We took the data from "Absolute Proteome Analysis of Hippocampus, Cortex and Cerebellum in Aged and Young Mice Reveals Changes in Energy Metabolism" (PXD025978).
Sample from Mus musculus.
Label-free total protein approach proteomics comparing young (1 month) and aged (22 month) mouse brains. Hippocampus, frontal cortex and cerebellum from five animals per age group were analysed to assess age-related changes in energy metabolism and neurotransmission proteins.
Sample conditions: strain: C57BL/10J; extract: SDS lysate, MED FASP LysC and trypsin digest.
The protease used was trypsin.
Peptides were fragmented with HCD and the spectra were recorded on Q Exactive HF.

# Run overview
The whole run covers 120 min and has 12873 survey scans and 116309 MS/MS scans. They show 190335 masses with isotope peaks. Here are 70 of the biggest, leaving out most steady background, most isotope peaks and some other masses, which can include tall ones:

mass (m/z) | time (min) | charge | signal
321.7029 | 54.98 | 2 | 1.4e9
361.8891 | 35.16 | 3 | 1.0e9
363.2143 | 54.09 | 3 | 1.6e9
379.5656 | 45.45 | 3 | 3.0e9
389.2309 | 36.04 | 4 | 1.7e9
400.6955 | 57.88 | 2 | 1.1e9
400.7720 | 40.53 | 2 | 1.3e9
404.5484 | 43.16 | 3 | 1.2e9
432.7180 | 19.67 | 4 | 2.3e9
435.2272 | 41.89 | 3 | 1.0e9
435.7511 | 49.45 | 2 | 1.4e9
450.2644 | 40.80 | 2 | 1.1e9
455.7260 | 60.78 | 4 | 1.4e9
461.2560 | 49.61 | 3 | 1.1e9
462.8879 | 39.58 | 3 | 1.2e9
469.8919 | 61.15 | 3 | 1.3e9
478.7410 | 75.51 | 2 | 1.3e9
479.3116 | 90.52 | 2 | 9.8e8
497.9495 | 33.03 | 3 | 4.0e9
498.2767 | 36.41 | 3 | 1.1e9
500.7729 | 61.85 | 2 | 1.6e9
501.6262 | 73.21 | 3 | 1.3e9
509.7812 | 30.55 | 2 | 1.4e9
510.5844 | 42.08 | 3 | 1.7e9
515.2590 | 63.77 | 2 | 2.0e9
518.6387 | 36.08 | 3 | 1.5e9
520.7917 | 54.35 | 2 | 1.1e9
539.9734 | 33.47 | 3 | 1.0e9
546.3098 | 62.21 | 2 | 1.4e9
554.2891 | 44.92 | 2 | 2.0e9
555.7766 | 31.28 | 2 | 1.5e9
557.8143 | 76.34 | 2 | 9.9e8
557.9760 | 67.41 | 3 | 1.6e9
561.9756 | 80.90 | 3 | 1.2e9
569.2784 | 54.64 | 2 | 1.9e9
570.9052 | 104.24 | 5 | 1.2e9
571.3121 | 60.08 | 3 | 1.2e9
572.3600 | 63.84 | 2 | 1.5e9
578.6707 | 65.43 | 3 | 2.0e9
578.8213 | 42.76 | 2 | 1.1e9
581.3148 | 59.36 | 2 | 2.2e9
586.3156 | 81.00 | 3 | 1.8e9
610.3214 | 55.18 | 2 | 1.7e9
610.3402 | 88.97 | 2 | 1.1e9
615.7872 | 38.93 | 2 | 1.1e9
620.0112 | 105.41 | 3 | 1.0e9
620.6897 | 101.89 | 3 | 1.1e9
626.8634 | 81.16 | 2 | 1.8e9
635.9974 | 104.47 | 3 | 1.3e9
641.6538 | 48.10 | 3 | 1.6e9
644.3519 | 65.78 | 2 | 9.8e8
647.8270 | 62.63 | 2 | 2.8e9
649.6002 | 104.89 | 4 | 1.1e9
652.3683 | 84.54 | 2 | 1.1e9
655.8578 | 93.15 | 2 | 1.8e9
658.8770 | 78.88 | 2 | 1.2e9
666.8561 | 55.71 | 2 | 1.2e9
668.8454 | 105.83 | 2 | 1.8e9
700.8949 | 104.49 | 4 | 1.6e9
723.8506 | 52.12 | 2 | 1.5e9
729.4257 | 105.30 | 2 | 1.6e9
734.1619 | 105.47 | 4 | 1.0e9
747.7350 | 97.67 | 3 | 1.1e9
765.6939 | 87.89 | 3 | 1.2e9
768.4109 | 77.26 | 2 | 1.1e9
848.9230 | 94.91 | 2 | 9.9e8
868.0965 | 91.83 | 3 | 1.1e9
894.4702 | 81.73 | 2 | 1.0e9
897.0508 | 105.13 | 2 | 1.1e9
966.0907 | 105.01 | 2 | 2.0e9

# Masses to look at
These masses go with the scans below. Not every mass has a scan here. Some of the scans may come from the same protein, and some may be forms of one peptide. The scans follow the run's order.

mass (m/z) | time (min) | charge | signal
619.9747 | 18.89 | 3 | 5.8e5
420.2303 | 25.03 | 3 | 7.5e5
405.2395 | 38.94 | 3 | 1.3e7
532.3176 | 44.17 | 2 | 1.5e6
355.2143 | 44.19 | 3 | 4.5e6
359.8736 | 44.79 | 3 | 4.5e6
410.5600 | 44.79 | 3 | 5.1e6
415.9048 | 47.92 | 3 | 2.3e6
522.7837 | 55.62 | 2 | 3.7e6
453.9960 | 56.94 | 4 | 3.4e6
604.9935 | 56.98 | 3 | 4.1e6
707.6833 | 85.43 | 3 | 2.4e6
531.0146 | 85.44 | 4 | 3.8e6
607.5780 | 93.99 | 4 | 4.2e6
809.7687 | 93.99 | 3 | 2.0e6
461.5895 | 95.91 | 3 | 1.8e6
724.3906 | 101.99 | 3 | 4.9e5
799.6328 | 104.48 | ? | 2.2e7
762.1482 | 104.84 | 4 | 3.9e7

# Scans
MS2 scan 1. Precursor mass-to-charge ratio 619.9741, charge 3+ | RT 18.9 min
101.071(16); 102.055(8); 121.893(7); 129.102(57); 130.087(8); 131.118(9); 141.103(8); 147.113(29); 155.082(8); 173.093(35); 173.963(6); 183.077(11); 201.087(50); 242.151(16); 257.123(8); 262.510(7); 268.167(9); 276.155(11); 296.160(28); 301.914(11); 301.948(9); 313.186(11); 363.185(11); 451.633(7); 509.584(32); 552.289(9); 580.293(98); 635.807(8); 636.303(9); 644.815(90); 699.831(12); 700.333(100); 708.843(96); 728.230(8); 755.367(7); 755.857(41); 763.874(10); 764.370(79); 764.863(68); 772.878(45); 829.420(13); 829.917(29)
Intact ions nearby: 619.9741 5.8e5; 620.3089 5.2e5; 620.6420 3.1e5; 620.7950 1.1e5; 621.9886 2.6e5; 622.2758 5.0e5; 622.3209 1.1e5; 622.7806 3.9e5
What each peak is: immonium Q (101.071), a1 (102.055), y1-H2O (129.102), y1-NH3 (130.087), y1 (147.113), a2 (173.093), b2-H2O (183.077), b2 (201.087), int. LQ (242.151), int. QQ (257.123), y2 (276.155), b3-H2O (296.160), int. ALQ (313.186), y3 (363.185), y11++ (580.293), y12-H2O++ (635.807), y12-NH3++ (636.303), y12++ (644.815), y13-H2O++ (699.831), y13-NH3++ (700.333), y13++ (708.843), y14-H2O++ (763.874), y14++ (772.878), y15++ (829.420)
Hits:
1) EALQQEGGQQRQAASEK, near certain

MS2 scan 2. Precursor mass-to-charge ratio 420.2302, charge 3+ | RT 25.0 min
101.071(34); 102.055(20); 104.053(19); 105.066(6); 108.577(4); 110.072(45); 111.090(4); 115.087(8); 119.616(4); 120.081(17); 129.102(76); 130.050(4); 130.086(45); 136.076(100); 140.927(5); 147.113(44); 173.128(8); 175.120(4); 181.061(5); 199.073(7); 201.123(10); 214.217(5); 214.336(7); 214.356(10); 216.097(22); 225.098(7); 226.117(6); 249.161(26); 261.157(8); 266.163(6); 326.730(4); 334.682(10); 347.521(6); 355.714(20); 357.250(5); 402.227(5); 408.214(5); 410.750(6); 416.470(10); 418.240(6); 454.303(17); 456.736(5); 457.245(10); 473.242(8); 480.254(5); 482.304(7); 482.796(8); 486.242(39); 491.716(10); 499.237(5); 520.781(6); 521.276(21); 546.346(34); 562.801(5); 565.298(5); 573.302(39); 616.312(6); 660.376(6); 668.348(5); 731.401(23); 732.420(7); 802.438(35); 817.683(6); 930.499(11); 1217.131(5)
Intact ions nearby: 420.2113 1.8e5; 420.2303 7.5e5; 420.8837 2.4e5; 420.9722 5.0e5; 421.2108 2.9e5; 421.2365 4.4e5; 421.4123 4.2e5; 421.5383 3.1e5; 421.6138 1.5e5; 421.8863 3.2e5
What each peak is: immonium Q (101.071), immonium E (102.055), y1-H2O (129.102), y1-NH3 (130.086), y1 (147.113), a2 (173.128), b2 (201.123), y4++ (266.163), y3 (418.240), b4 (457.245), y9-H2O++ (520.781), y9-NH3++ (521.276), y10++ (573.302), y5 (660.376), y6 (731.401), y7 (802.438), y8 (930.499)
Hits:
1) LSQQAAELRDK, near certain

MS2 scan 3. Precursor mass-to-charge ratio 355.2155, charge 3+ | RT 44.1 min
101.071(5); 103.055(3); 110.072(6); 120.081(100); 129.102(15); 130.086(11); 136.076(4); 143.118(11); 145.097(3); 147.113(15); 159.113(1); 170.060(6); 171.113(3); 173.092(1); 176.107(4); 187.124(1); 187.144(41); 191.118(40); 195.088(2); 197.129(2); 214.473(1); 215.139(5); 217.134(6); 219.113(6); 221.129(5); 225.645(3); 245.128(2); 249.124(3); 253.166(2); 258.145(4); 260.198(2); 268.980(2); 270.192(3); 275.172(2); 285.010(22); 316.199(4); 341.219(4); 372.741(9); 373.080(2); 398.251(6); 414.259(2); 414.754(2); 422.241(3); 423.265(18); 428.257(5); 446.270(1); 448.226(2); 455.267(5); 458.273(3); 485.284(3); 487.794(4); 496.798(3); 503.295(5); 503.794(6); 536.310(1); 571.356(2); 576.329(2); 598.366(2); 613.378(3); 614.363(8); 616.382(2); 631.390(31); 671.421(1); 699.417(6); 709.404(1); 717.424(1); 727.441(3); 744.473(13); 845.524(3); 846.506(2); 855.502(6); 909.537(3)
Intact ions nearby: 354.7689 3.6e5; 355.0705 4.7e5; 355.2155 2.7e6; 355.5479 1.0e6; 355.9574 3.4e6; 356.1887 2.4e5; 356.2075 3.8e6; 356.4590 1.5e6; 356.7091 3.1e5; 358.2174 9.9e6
What each peak is: immonium Q (101.071), immonium F (120.081), y1-H2O (129.102), y1-NH3 (130.086), y1 (147.113), int. TL-CO (187.144), a2 (191.118), int. TL-H2O (197.129), int. TL (215.139), b2 (219.113), int. FT-CO (221.129), int. FT (249.124), y2-NH3 (258.145), int. RI (270.192), y2 (275.172), y5++ (316.199), y6++ (372.741), int. RIQ (398.251), y7-H2O++ (414.259), y7-NH3++ (414.754), y7++ (423.265), int. TLSR (458.273), int. SRIQ (485.284), y8-H2O++ (487.794), y8++ (496.798), y5-H2O (613.378), y5-NH3 (614.363), y5 (631.390), y6-NH3 (727.441), y6 (744.473), y7 (845.524)
Hits:
1) AFTLSRIQK, near certain

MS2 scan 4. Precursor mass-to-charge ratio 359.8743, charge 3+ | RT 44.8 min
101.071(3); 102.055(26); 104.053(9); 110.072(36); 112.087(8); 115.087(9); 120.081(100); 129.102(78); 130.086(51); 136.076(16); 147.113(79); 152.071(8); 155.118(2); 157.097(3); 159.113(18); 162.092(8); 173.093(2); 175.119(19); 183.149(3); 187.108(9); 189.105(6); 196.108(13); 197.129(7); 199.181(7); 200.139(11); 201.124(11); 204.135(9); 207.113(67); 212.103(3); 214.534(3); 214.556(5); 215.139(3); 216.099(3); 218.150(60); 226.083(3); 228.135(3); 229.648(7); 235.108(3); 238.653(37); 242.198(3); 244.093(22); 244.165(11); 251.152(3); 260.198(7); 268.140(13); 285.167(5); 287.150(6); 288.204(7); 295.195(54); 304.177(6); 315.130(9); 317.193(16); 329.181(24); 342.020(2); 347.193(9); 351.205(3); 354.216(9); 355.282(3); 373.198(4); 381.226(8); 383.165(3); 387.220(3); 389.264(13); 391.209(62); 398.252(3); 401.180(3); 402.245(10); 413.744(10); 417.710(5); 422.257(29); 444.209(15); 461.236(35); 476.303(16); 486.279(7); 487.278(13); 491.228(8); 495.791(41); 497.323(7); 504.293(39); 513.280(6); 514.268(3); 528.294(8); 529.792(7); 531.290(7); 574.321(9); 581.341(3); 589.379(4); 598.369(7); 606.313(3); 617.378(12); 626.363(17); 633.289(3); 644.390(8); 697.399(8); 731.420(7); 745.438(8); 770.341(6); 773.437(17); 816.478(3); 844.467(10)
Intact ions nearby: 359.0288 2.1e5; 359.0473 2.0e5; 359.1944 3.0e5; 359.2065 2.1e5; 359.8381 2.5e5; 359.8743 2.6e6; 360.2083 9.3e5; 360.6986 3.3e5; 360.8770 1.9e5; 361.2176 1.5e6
What each peak is: immonium E (102.055), immonium R-NH3 (112.087), immonium F (120.081), y1-H2O (129.102), y1-NH3 (130.086), y1 (147.113), b3++ (196.108), y2-H2O (200.139), y2-NH3 (201.124), a2 (207.113), int. NE-CO (216.099), y2 (218.150), int. NE-H2O (226.083), int. LN (228.135), b2 (235.108), int. NE (244.093), int. FR (304.177), int. NEA (315.130), y3-H2O (329.181), y3 (347.193), b3-H2O (373.198), b3 (391.209), y7-NH3++ (413.744), y7++ (422.257), y4-NH3 (444.209), y4 (461.236), b4-H2O (486.279), y8-NH3++ (487.278), y8++ (495.791), int. RILN (497.323), b4 (504.293), y5 (574.321), a5 (589.379), b5 (617.378), b6 (731.420)
Hits:
1) SFRILNEAK, near certain

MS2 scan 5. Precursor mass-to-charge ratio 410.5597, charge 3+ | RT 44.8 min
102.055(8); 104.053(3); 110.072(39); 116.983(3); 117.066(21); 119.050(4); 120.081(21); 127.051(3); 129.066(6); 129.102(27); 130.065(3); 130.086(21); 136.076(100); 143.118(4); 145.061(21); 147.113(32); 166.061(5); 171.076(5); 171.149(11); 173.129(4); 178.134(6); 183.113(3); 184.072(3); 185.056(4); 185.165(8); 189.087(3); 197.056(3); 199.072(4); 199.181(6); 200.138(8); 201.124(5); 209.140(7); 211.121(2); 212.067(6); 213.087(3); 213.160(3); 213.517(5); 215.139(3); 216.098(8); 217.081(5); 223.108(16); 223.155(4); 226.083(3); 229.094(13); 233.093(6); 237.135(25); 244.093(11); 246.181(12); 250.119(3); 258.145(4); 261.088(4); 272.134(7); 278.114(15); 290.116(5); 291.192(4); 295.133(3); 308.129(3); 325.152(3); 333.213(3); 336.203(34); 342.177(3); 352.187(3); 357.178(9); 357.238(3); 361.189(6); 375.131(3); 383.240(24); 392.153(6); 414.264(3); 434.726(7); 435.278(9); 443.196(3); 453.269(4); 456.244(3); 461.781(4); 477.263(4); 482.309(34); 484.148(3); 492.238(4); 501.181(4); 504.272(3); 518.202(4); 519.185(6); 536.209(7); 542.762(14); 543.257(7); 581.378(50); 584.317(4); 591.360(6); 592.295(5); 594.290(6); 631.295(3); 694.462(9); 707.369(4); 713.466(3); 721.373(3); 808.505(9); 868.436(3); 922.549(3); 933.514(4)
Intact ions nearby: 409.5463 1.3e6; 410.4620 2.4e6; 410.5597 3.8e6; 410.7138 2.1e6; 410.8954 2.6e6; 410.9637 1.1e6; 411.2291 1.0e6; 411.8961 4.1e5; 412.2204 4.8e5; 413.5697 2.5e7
What each peak is: immonium H (110.072), a2 (117.066), b2-H2O (127.051), y1-H2O (129.102), y1-NH3 (130.086), immonium Y (136.076), b2 (145.061), y1 (147.113), int. IV-CO (185.165), int. VH-CO (209.140), int. IV (213.160), int. NN (229.094), int. VH (237.135), y2 (246.181), int. YN-CO (250.119), int. YN (278.114), b3-H2O (290.116), y5++ (291.192), int. VVH (336.203), int. NNI (342.177), y3 (383.240), y8-NH3++ (453.269), y8++ (461.781), y4 (482.309), b5-H2O (518.202), b5-NH3 (519.185), b5 (536.209), y5 (581.378), y6 (694.462), y7 (808.505), y8 (922.549)
Hits:
1) GSYNNIVVHVK, near certain

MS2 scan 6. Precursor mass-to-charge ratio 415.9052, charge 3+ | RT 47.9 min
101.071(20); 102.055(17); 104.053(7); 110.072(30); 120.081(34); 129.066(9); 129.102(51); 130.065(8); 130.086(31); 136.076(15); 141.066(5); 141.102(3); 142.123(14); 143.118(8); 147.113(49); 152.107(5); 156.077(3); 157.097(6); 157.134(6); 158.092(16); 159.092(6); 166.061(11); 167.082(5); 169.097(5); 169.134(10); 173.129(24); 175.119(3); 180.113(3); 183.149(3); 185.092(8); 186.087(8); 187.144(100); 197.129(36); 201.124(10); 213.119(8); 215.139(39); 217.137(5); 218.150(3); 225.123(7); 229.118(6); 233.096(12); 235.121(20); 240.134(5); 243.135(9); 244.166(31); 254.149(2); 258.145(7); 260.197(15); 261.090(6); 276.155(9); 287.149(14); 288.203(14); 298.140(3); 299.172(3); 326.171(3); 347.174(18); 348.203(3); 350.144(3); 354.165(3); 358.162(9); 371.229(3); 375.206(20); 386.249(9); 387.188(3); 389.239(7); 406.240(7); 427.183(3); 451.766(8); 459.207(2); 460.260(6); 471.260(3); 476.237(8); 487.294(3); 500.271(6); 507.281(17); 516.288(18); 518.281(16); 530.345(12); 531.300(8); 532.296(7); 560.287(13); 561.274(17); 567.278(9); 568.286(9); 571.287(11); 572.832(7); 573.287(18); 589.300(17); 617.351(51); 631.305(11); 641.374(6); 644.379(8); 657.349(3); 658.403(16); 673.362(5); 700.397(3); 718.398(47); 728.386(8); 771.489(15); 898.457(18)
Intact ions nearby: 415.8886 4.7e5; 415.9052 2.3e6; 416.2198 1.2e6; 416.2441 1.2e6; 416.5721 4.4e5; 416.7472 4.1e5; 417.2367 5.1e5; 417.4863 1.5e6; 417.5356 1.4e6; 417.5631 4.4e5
What each peak is: immonium Q (101.071), immonium E (102.055), immonium M (104.053), y1-H2O (129.102), y1-NH3 (130.086), y1 (147.113), a2 (187.144), b2-H2O (197.129), b2 (215.139), b3-H2O (326.171), y6++ (386.249), y7++ (451.766), y8-H2O++ (507.281), y8++ (516.288), y4 (530.345), y9++ (572.832), y5-NH3 (641.374), y5 (658.403), y6 (771.489)
Hits:
1) TLEMLQQRVK, near certain
Looks chimeric with: LPHPDLPAEEK [z=3] - y2 (276.155), b3 (348.203), y4 (476.237), b5 (560.287), y5 (573.287), y8 (898.457)

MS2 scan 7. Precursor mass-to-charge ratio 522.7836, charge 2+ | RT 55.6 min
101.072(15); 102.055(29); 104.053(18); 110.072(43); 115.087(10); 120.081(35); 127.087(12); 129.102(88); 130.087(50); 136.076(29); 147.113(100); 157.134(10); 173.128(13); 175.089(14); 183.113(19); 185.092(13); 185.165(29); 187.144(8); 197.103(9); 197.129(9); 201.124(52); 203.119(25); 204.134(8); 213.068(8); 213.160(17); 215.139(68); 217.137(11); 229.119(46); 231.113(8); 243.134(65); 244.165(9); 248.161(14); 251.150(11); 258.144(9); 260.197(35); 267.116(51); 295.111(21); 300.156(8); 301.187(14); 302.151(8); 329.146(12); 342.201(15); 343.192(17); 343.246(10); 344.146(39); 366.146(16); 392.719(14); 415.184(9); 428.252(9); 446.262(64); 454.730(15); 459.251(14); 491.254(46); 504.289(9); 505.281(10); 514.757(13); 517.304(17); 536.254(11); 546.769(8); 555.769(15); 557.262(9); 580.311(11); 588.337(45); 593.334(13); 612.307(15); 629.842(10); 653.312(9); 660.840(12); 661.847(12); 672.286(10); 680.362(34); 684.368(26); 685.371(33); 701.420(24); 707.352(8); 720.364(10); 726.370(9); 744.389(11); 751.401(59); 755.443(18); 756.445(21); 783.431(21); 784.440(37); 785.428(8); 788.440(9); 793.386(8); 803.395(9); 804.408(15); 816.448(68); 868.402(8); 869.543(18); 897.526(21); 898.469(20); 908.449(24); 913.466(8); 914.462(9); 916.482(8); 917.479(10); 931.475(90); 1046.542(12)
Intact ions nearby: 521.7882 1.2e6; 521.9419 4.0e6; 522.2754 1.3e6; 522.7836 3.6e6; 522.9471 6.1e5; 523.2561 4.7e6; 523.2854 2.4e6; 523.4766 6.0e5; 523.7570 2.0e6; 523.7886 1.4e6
What each peak is: immonium Q (101.072), immonium E (102.055), y1-H2O (129.102), y1-NH3 (130.087), y1 (147.113), a2 (201.124), b2 (229.119), y2 (260.197), int. DLA (300.156), int. AQE (329.146), b3 (344.146), int. DDLA (415.184), y4 (517.304), y5 (588.337), y6 (701.420), y7 (816.448), y8-H2O (913.466), y8-H2O M+1 (914.462), y8 (931.475)
Hits:
1) IDDLAQEIK, near certain
Looks chimeric with: M[Oxidation]FASFPTTK [z=2] - y2 (248.161), b2 (295.111), b3 (366.146), y4 (446.262), y5 (593.334), y6 (680.362), y7 (751.401), y8 (898.469)

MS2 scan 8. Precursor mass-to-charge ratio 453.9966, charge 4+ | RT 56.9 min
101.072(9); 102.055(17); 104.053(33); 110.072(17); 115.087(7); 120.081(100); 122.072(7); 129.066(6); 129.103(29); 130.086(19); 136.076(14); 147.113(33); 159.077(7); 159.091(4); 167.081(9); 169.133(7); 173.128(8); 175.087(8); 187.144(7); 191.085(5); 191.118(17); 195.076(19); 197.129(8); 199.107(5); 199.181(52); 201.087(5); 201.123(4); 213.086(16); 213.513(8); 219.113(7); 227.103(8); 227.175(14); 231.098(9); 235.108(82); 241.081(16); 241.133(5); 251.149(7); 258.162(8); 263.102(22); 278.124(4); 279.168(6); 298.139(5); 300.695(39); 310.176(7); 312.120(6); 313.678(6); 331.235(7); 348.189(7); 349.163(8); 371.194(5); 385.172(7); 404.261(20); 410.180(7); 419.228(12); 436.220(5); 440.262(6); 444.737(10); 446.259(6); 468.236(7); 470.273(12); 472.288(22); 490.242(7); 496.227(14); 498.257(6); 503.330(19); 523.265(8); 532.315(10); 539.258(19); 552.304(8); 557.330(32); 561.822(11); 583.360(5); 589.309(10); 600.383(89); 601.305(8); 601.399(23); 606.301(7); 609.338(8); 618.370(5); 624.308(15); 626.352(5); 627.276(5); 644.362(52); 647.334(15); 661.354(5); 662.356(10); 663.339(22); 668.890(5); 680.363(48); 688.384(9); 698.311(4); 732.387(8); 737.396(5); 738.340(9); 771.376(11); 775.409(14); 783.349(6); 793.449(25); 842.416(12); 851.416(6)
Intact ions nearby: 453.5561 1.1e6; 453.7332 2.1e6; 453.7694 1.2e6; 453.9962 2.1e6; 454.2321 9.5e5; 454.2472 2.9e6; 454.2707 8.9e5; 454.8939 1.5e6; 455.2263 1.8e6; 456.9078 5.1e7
What each peak is: a1 (102.055), immonium H (110.072), immonium F (120.081), y1-H2O (129.103), y1-NH3 (130.086), y1 (147.113), a2 (231.098), b2-H2O (241.081), y5++ (300.695), b3-H2O (312.120), y3 (404.261), int. HGTN (410.180), y12+++ (446.259), y4 (503.330), y10++ (561.822), y5-NH3 (583.360), y5 (600.383), y11++ (618.370), y12++ (668.890)
Hits:
1) EEAFTIHGTNLPVTRK, very likely

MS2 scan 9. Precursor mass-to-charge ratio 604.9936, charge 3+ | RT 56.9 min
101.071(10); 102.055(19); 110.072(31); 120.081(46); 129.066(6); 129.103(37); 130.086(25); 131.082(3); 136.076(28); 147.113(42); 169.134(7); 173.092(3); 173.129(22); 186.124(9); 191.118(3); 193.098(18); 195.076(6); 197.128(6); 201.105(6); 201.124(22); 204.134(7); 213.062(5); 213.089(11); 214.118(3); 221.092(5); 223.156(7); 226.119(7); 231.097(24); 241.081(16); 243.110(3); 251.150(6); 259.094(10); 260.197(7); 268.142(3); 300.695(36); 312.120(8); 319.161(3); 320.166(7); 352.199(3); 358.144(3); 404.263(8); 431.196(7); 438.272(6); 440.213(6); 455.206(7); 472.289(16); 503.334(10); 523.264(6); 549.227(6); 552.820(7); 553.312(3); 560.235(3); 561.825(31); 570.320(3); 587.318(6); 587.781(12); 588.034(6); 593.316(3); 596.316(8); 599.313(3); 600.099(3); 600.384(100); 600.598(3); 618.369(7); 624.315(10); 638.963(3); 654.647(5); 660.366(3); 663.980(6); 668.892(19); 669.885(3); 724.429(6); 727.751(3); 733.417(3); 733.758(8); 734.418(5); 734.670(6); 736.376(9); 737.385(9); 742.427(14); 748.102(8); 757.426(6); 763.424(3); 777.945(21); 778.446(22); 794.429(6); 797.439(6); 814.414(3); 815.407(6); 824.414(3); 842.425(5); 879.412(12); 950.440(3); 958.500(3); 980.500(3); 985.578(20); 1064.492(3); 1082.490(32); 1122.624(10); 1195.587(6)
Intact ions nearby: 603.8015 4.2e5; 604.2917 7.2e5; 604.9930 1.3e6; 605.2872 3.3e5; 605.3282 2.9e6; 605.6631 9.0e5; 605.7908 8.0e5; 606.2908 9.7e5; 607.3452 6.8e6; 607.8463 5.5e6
Same neutral mass as scan 8, at another charge and at about the same time. Recurring here: that scan's y1, y3, y4, y5, y5++, y10++, y11++ and y12++.
What each peak is: a1 (102.055), immonium H (110.072), immonium F (120.081), y1-H2O (129.103), y1-NH3 (130.086), y1 (147.113), int. PV-CO (169.134), int. VT-CO (173.129), int. PV (197.128), int. VT (201.124), int. IH-CO (223.156), a2 (231.097), b2-H2O (241.081), int. IH (251.150), b2 (259.094), y5++ (300.695), b3-H2O (312.120), int. TIH (352.199), y3 (404.263), y4 (503.334), y10-H2O++ (552.820), y10-NH3++ (553.312), b5-H2O (560.235), y10++ (561.825), precursor-NH3+++ (599.313), y5 (600.384), y11++ (618.369), y12++ (668.892), y13-H2O++ (733.417), y13++ (742.427), y14++ (777.945), y14++ M+1 (778.446), y9 (985.578), b10-H2O (1082.490), b11-H2O (1195.587)
Hits:
1) EEAFTIHGTNLPVTRK, near certain

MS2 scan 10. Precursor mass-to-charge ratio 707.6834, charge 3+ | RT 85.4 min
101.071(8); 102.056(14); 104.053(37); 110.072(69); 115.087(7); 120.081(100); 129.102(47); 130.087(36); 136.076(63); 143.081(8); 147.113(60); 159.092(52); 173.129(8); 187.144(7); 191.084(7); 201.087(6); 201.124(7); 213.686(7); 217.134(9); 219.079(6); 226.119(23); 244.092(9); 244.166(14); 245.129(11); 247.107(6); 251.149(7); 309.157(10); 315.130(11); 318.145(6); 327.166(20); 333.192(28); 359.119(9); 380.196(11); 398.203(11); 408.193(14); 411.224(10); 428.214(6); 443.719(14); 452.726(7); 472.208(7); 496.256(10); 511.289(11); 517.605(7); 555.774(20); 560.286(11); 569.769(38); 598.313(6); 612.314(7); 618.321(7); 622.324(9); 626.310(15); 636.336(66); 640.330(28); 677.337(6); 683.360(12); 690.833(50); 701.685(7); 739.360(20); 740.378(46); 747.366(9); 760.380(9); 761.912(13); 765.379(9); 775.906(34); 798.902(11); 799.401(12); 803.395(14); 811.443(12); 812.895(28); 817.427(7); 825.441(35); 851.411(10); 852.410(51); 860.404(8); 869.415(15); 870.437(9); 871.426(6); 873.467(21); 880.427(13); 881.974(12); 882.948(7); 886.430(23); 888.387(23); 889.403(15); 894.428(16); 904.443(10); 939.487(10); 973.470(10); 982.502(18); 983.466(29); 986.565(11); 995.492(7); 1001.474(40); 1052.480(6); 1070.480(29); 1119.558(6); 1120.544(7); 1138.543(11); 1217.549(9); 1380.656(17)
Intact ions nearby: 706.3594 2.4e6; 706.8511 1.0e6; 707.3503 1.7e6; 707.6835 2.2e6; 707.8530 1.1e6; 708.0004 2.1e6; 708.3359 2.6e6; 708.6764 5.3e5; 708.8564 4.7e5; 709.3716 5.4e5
What each peak is: immonium Q (101.071), immonium E (102.056), immonium M (104.053), immonium H (110.072), immonium F (120.081), y1-H2O (129.102), y1-NH3 (130.087), immonium Y (136.076), y1 (147.113), immonium W (159.092), int. PF-CO (217.134), a2 (219.079), int. PF (245.129), int. LH (251.149), y2 (333.192), int. ELH (380.196), int. PFY (408.193), y3 (496.256), y8++ (560.286), b9++ (569.769), b10++ (626.310), b11++ (690.833), b12++ (739.360), y5 (740.378), b13++ (812.895), y6-H2O (851.411), y6-H2O M+1 (852.410), y6 (869.415), b7 (888.387), b14++ (894.428), y7 (982.502), b8-H2O (983.466), b8 (1001.474), y8 (1119.558), b9 (1138.543), b11 (1380.656)
Hits:
1) MDEVRQELHLEPFYWK isolated at M+1, near certain

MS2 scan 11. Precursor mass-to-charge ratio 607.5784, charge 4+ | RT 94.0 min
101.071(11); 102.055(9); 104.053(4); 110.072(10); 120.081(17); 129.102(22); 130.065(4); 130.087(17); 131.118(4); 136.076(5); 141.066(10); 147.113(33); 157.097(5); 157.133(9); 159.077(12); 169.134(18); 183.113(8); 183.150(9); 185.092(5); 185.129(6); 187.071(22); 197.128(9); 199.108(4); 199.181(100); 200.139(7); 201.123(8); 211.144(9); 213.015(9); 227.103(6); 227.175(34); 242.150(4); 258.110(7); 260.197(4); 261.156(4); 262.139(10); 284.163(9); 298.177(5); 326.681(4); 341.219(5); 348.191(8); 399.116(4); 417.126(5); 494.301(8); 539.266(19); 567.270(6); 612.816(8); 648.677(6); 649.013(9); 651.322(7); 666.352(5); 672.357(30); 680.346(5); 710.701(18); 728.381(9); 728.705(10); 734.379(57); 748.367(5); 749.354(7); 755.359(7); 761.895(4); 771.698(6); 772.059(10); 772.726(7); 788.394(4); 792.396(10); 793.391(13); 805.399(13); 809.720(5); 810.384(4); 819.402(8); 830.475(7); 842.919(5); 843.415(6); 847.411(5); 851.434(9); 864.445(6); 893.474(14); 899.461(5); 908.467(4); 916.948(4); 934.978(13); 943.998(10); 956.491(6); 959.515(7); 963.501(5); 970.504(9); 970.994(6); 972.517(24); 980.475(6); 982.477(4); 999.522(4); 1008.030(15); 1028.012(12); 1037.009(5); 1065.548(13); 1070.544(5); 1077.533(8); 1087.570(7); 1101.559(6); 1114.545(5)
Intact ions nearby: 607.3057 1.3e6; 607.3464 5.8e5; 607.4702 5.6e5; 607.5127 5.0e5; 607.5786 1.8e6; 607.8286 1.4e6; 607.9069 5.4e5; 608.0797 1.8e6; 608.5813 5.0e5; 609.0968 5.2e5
What each peak is: immonium Q (101.071), immonium E (102.055), y1-H2O (129.102), y1-NH3 (130.087), int. GT-H2O (141.066), y1 (147.113), int. IA-CO (157.133), int. GT (159.077), int. IA (185.129), int. AD (187.071), a2 (199.181), b2 (227.175), int. EQ (258.110), y2 (262.139), y17+++ (648.677), y17+++ M+1 (649.013), y18+++ (672.357), y19+++ (710.701), y20+++ (734.379), y21+++ (772.059), y7 (830.475), y15++ (893.474), y16-H2O++ (934.978), y16++ (943.998), y8 (959.515), y17-H2O++ (963.501), b18++ (970.504), y17++ (972.517), y18-NH3++ (999.522), y18++ (1008.030), y19++ (1065.548), y9-NH3 (1070.544), y9 (1087.570)
Hits:
1) IIADAGTSVRNLEQEADRLIDK, near certain

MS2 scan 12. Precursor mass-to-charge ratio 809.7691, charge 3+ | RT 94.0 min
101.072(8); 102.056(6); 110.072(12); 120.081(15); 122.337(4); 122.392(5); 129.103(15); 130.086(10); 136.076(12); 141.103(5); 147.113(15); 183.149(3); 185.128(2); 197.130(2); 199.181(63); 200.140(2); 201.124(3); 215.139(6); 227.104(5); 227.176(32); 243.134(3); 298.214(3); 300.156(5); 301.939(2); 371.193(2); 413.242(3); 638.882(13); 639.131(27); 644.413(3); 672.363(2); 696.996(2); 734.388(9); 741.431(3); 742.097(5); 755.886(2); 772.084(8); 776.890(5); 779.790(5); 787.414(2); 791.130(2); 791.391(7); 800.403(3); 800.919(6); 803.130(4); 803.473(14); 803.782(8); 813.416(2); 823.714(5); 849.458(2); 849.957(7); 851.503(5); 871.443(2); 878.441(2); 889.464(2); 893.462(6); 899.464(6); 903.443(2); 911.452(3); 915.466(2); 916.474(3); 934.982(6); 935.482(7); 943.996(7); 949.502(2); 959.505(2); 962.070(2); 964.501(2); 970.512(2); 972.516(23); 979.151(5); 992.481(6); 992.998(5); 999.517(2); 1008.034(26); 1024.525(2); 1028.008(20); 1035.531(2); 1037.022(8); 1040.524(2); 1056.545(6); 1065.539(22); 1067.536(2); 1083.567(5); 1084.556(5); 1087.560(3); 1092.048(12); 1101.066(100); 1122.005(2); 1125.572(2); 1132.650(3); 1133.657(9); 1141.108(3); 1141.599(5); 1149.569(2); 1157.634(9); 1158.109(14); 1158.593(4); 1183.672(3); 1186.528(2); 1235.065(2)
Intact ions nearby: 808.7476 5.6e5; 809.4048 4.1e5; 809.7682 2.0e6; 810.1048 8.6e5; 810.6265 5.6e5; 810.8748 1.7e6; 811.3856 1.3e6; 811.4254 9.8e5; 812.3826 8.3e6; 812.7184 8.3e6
The same neutral mass as scan 11, in a different charge state and at about the same time. Shared peaks include that scan's y1, y8, y9, y15++, y16++, y17++, y18++ and y19++.
What each peak is: immonium Q (101.072), immonium E (102.056), y1-H2O (129.103), y1-NH3 (130.086), y1 (147.113), int. IA (185.128), a2 (199.181), int. LE-CO (215.139), b2 (227.176), int. LE (243.134), b3 (298.214), int. IAD (300.156), int. LEQ (371.193), b4 (413.242), y5 (644.413), y6-H2O (741.431), y14++ (849.957), y15++ (893.462), y16-H2O++ (934.982), y16-NH3++ (935.482), y16++ (943.996), y8 (959.505), b18++ (970.512), y17++ (972.516), y18-NH3++ (999.517), y18++ (1008.034), y19-H2O++ (1056.545), y19++ (1065.539), b20++ (1083.567), y9 (1087.560), y20-H2O++ (1092.048), y20++ (1101.066), b21++ (1141.108)
Hits:
1) IIADAGTSVRNLEQEADRLIDK, near certain

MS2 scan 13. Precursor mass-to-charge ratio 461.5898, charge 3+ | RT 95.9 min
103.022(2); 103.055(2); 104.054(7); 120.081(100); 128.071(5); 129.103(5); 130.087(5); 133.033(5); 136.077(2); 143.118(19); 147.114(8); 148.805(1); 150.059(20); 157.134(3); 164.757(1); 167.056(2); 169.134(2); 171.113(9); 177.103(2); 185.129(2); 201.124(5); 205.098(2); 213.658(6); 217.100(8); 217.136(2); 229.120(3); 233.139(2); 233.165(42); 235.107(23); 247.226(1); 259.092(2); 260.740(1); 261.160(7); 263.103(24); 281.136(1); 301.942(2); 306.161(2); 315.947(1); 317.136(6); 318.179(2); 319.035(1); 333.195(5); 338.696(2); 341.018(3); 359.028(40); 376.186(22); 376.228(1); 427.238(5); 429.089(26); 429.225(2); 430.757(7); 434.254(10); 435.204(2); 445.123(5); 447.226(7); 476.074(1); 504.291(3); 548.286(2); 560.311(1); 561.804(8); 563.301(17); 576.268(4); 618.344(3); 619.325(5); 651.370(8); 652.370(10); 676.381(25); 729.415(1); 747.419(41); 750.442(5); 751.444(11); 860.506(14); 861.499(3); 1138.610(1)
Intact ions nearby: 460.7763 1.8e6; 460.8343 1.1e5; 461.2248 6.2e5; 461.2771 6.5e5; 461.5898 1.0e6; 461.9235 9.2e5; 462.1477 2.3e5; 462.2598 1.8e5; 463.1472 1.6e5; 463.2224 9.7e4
What each peak is: immonium M (104.054), immonium F (120.081), y1-H2O (129.103), y1-NH3 (130.087), y1 (147.114), int. LA-CO (157.134), int. LA (185.129), int. ID-CO (201.124), int. ID (229.120), a2 (233.165), int. DF-CO (235.107), b2 (261.160), int. DF (263.103), y5++ (338.696), b3 (376.186), y7++ (430.757), y3 (434.254), int. DFLA (447.226), y8++ (504.291), y9++ (561.804), y4 (563.301), y10++ (618.344), y5 (676.381), y6-H2O (729.415), y6 (747.419), y7 (860.506)
Hits:
1) FIDFLAIEMRK, near certain

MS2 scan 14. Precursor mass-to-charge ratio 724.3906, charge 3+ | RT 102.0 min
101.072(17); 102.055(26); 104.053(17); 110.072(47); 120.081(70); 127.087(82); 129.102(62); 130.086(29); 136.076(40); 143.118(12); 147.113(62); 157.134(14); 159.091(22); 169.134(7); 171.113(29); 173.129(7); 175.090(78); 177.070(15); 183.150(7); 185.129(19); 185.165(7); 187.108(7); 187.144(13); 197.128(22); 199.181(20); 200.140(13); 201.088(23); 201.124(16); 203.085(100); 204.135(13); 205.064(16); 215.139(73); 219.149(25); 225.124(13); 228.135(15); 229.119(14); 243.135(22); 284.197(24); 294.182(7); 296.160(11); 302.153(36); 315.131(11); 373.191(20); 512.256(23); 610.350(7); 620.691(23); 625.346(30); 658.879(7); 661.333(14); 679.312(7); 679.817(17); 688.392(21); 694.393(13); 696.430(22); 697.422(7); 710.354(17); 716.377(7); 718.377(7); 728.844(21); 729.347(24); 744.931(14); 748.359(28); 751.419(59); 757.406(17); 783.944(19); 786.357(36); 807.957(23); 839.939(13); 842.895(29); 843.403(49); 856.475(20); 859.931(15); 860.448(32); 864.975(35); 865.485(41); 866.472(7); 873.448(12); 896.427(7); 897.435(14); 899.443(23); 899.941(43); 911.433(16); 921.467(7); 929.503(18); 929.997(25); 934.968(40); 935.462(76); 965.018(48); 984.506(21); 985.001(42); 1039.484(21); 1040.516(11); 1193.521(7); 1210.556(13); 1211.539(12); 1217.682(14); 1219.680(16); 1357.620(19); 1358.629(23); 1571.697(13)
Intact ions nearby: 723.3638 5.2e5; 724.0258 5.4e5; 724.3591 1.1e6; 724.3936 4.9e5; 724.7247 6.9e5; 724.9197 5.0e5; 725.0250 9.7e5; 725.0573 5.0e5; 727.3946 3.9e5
What each peak is: a1 (102.055), y1-H2O (129.102), y1-NH3 (130.086), y1 (147.113), a2 (215.139), b2-H2O (225.124), b2 (243.135), b3-H2O (296.160), int. AEN (315.131), y11++ (658.879), y12++ (694.393), precursor-H2O+++ (718.377), y13++ (751.419), y14++ (807.957), b15-NH3++ (839.939), y15-NH3++ (856.475), y15++ (864.975), y7-NH3 (873.448), y16++ (929.503), y16++ M+1 (929.997), y17++ (965.018), y10 (1217.682)
Hits:
1) ELAENINAVTLLREELSEK, near certain

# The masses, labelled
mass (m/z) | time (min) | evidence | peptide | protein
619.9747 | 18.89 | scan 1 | EALQQEGGQQRQAASEK | Golga4
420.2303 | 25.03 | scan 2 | LSQQAAELRDK | Golga4
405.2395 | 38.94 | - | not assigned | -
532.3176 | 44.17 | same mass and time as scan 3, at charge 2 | AFTLSRIQK | Lama2
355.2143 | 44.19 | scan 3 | AFTLSRIQK | Lama2
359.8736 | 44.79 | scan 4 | SFRILNEAK | Lama2
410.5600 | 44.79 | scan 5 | GSYNNIVVHVK | Lama2
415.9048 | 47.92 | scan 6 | TLEMLQQRVK | Golga4
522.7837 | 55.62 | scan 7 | IDDLAQEIK | Lama2
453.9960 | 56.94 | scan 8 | EEAFTIHGTNLPVTRK | Lama2
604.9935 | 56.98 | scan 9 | EEAFTIHGTNLPVTRK | Lama2
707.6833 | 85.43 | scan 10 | MDEVRQELHLEPFYWK isolated at M+1 | Lama2
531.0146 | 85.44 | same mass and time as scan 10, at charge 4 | MDEVRQELHLEPFYWK isolated at M+1 | Lama2
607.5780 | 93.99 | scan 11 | IIADAGTSVRNLEQEADRLIDK | Lama2
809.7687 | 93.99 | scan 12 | IIADAGTSVRNLEQEADRLIDK | Lama2
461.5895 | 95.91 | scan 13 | FIDFLAIEMRK | Lama2
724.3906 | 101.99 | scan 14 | ELAENINAVTLLREELSEK | Golga4
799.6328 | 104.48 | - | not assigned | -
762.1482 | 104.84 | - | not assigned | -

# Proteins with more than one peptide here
- Scans 1, 2, 6 and 14: 4 peptides of Golgin subfamily A member 4 (Golga4, Q91VW5). These scans cover residues 300-309, 1066-1076, 1336-1352 and 1362-1380 of its 2238 residues.
- Scans 3, 4, 5, 7, 8, 9, 10, 11, 12 and 13: 8 peptides of Laminin subunit alpha-2 (Lama2, Q60675). These scans cover residues 653-668, 1217-1232, 1870-1878, 1970-1978, 2087-2108, 2161-2171, 2187-2197 and 2420-2428 of its 3118 residues.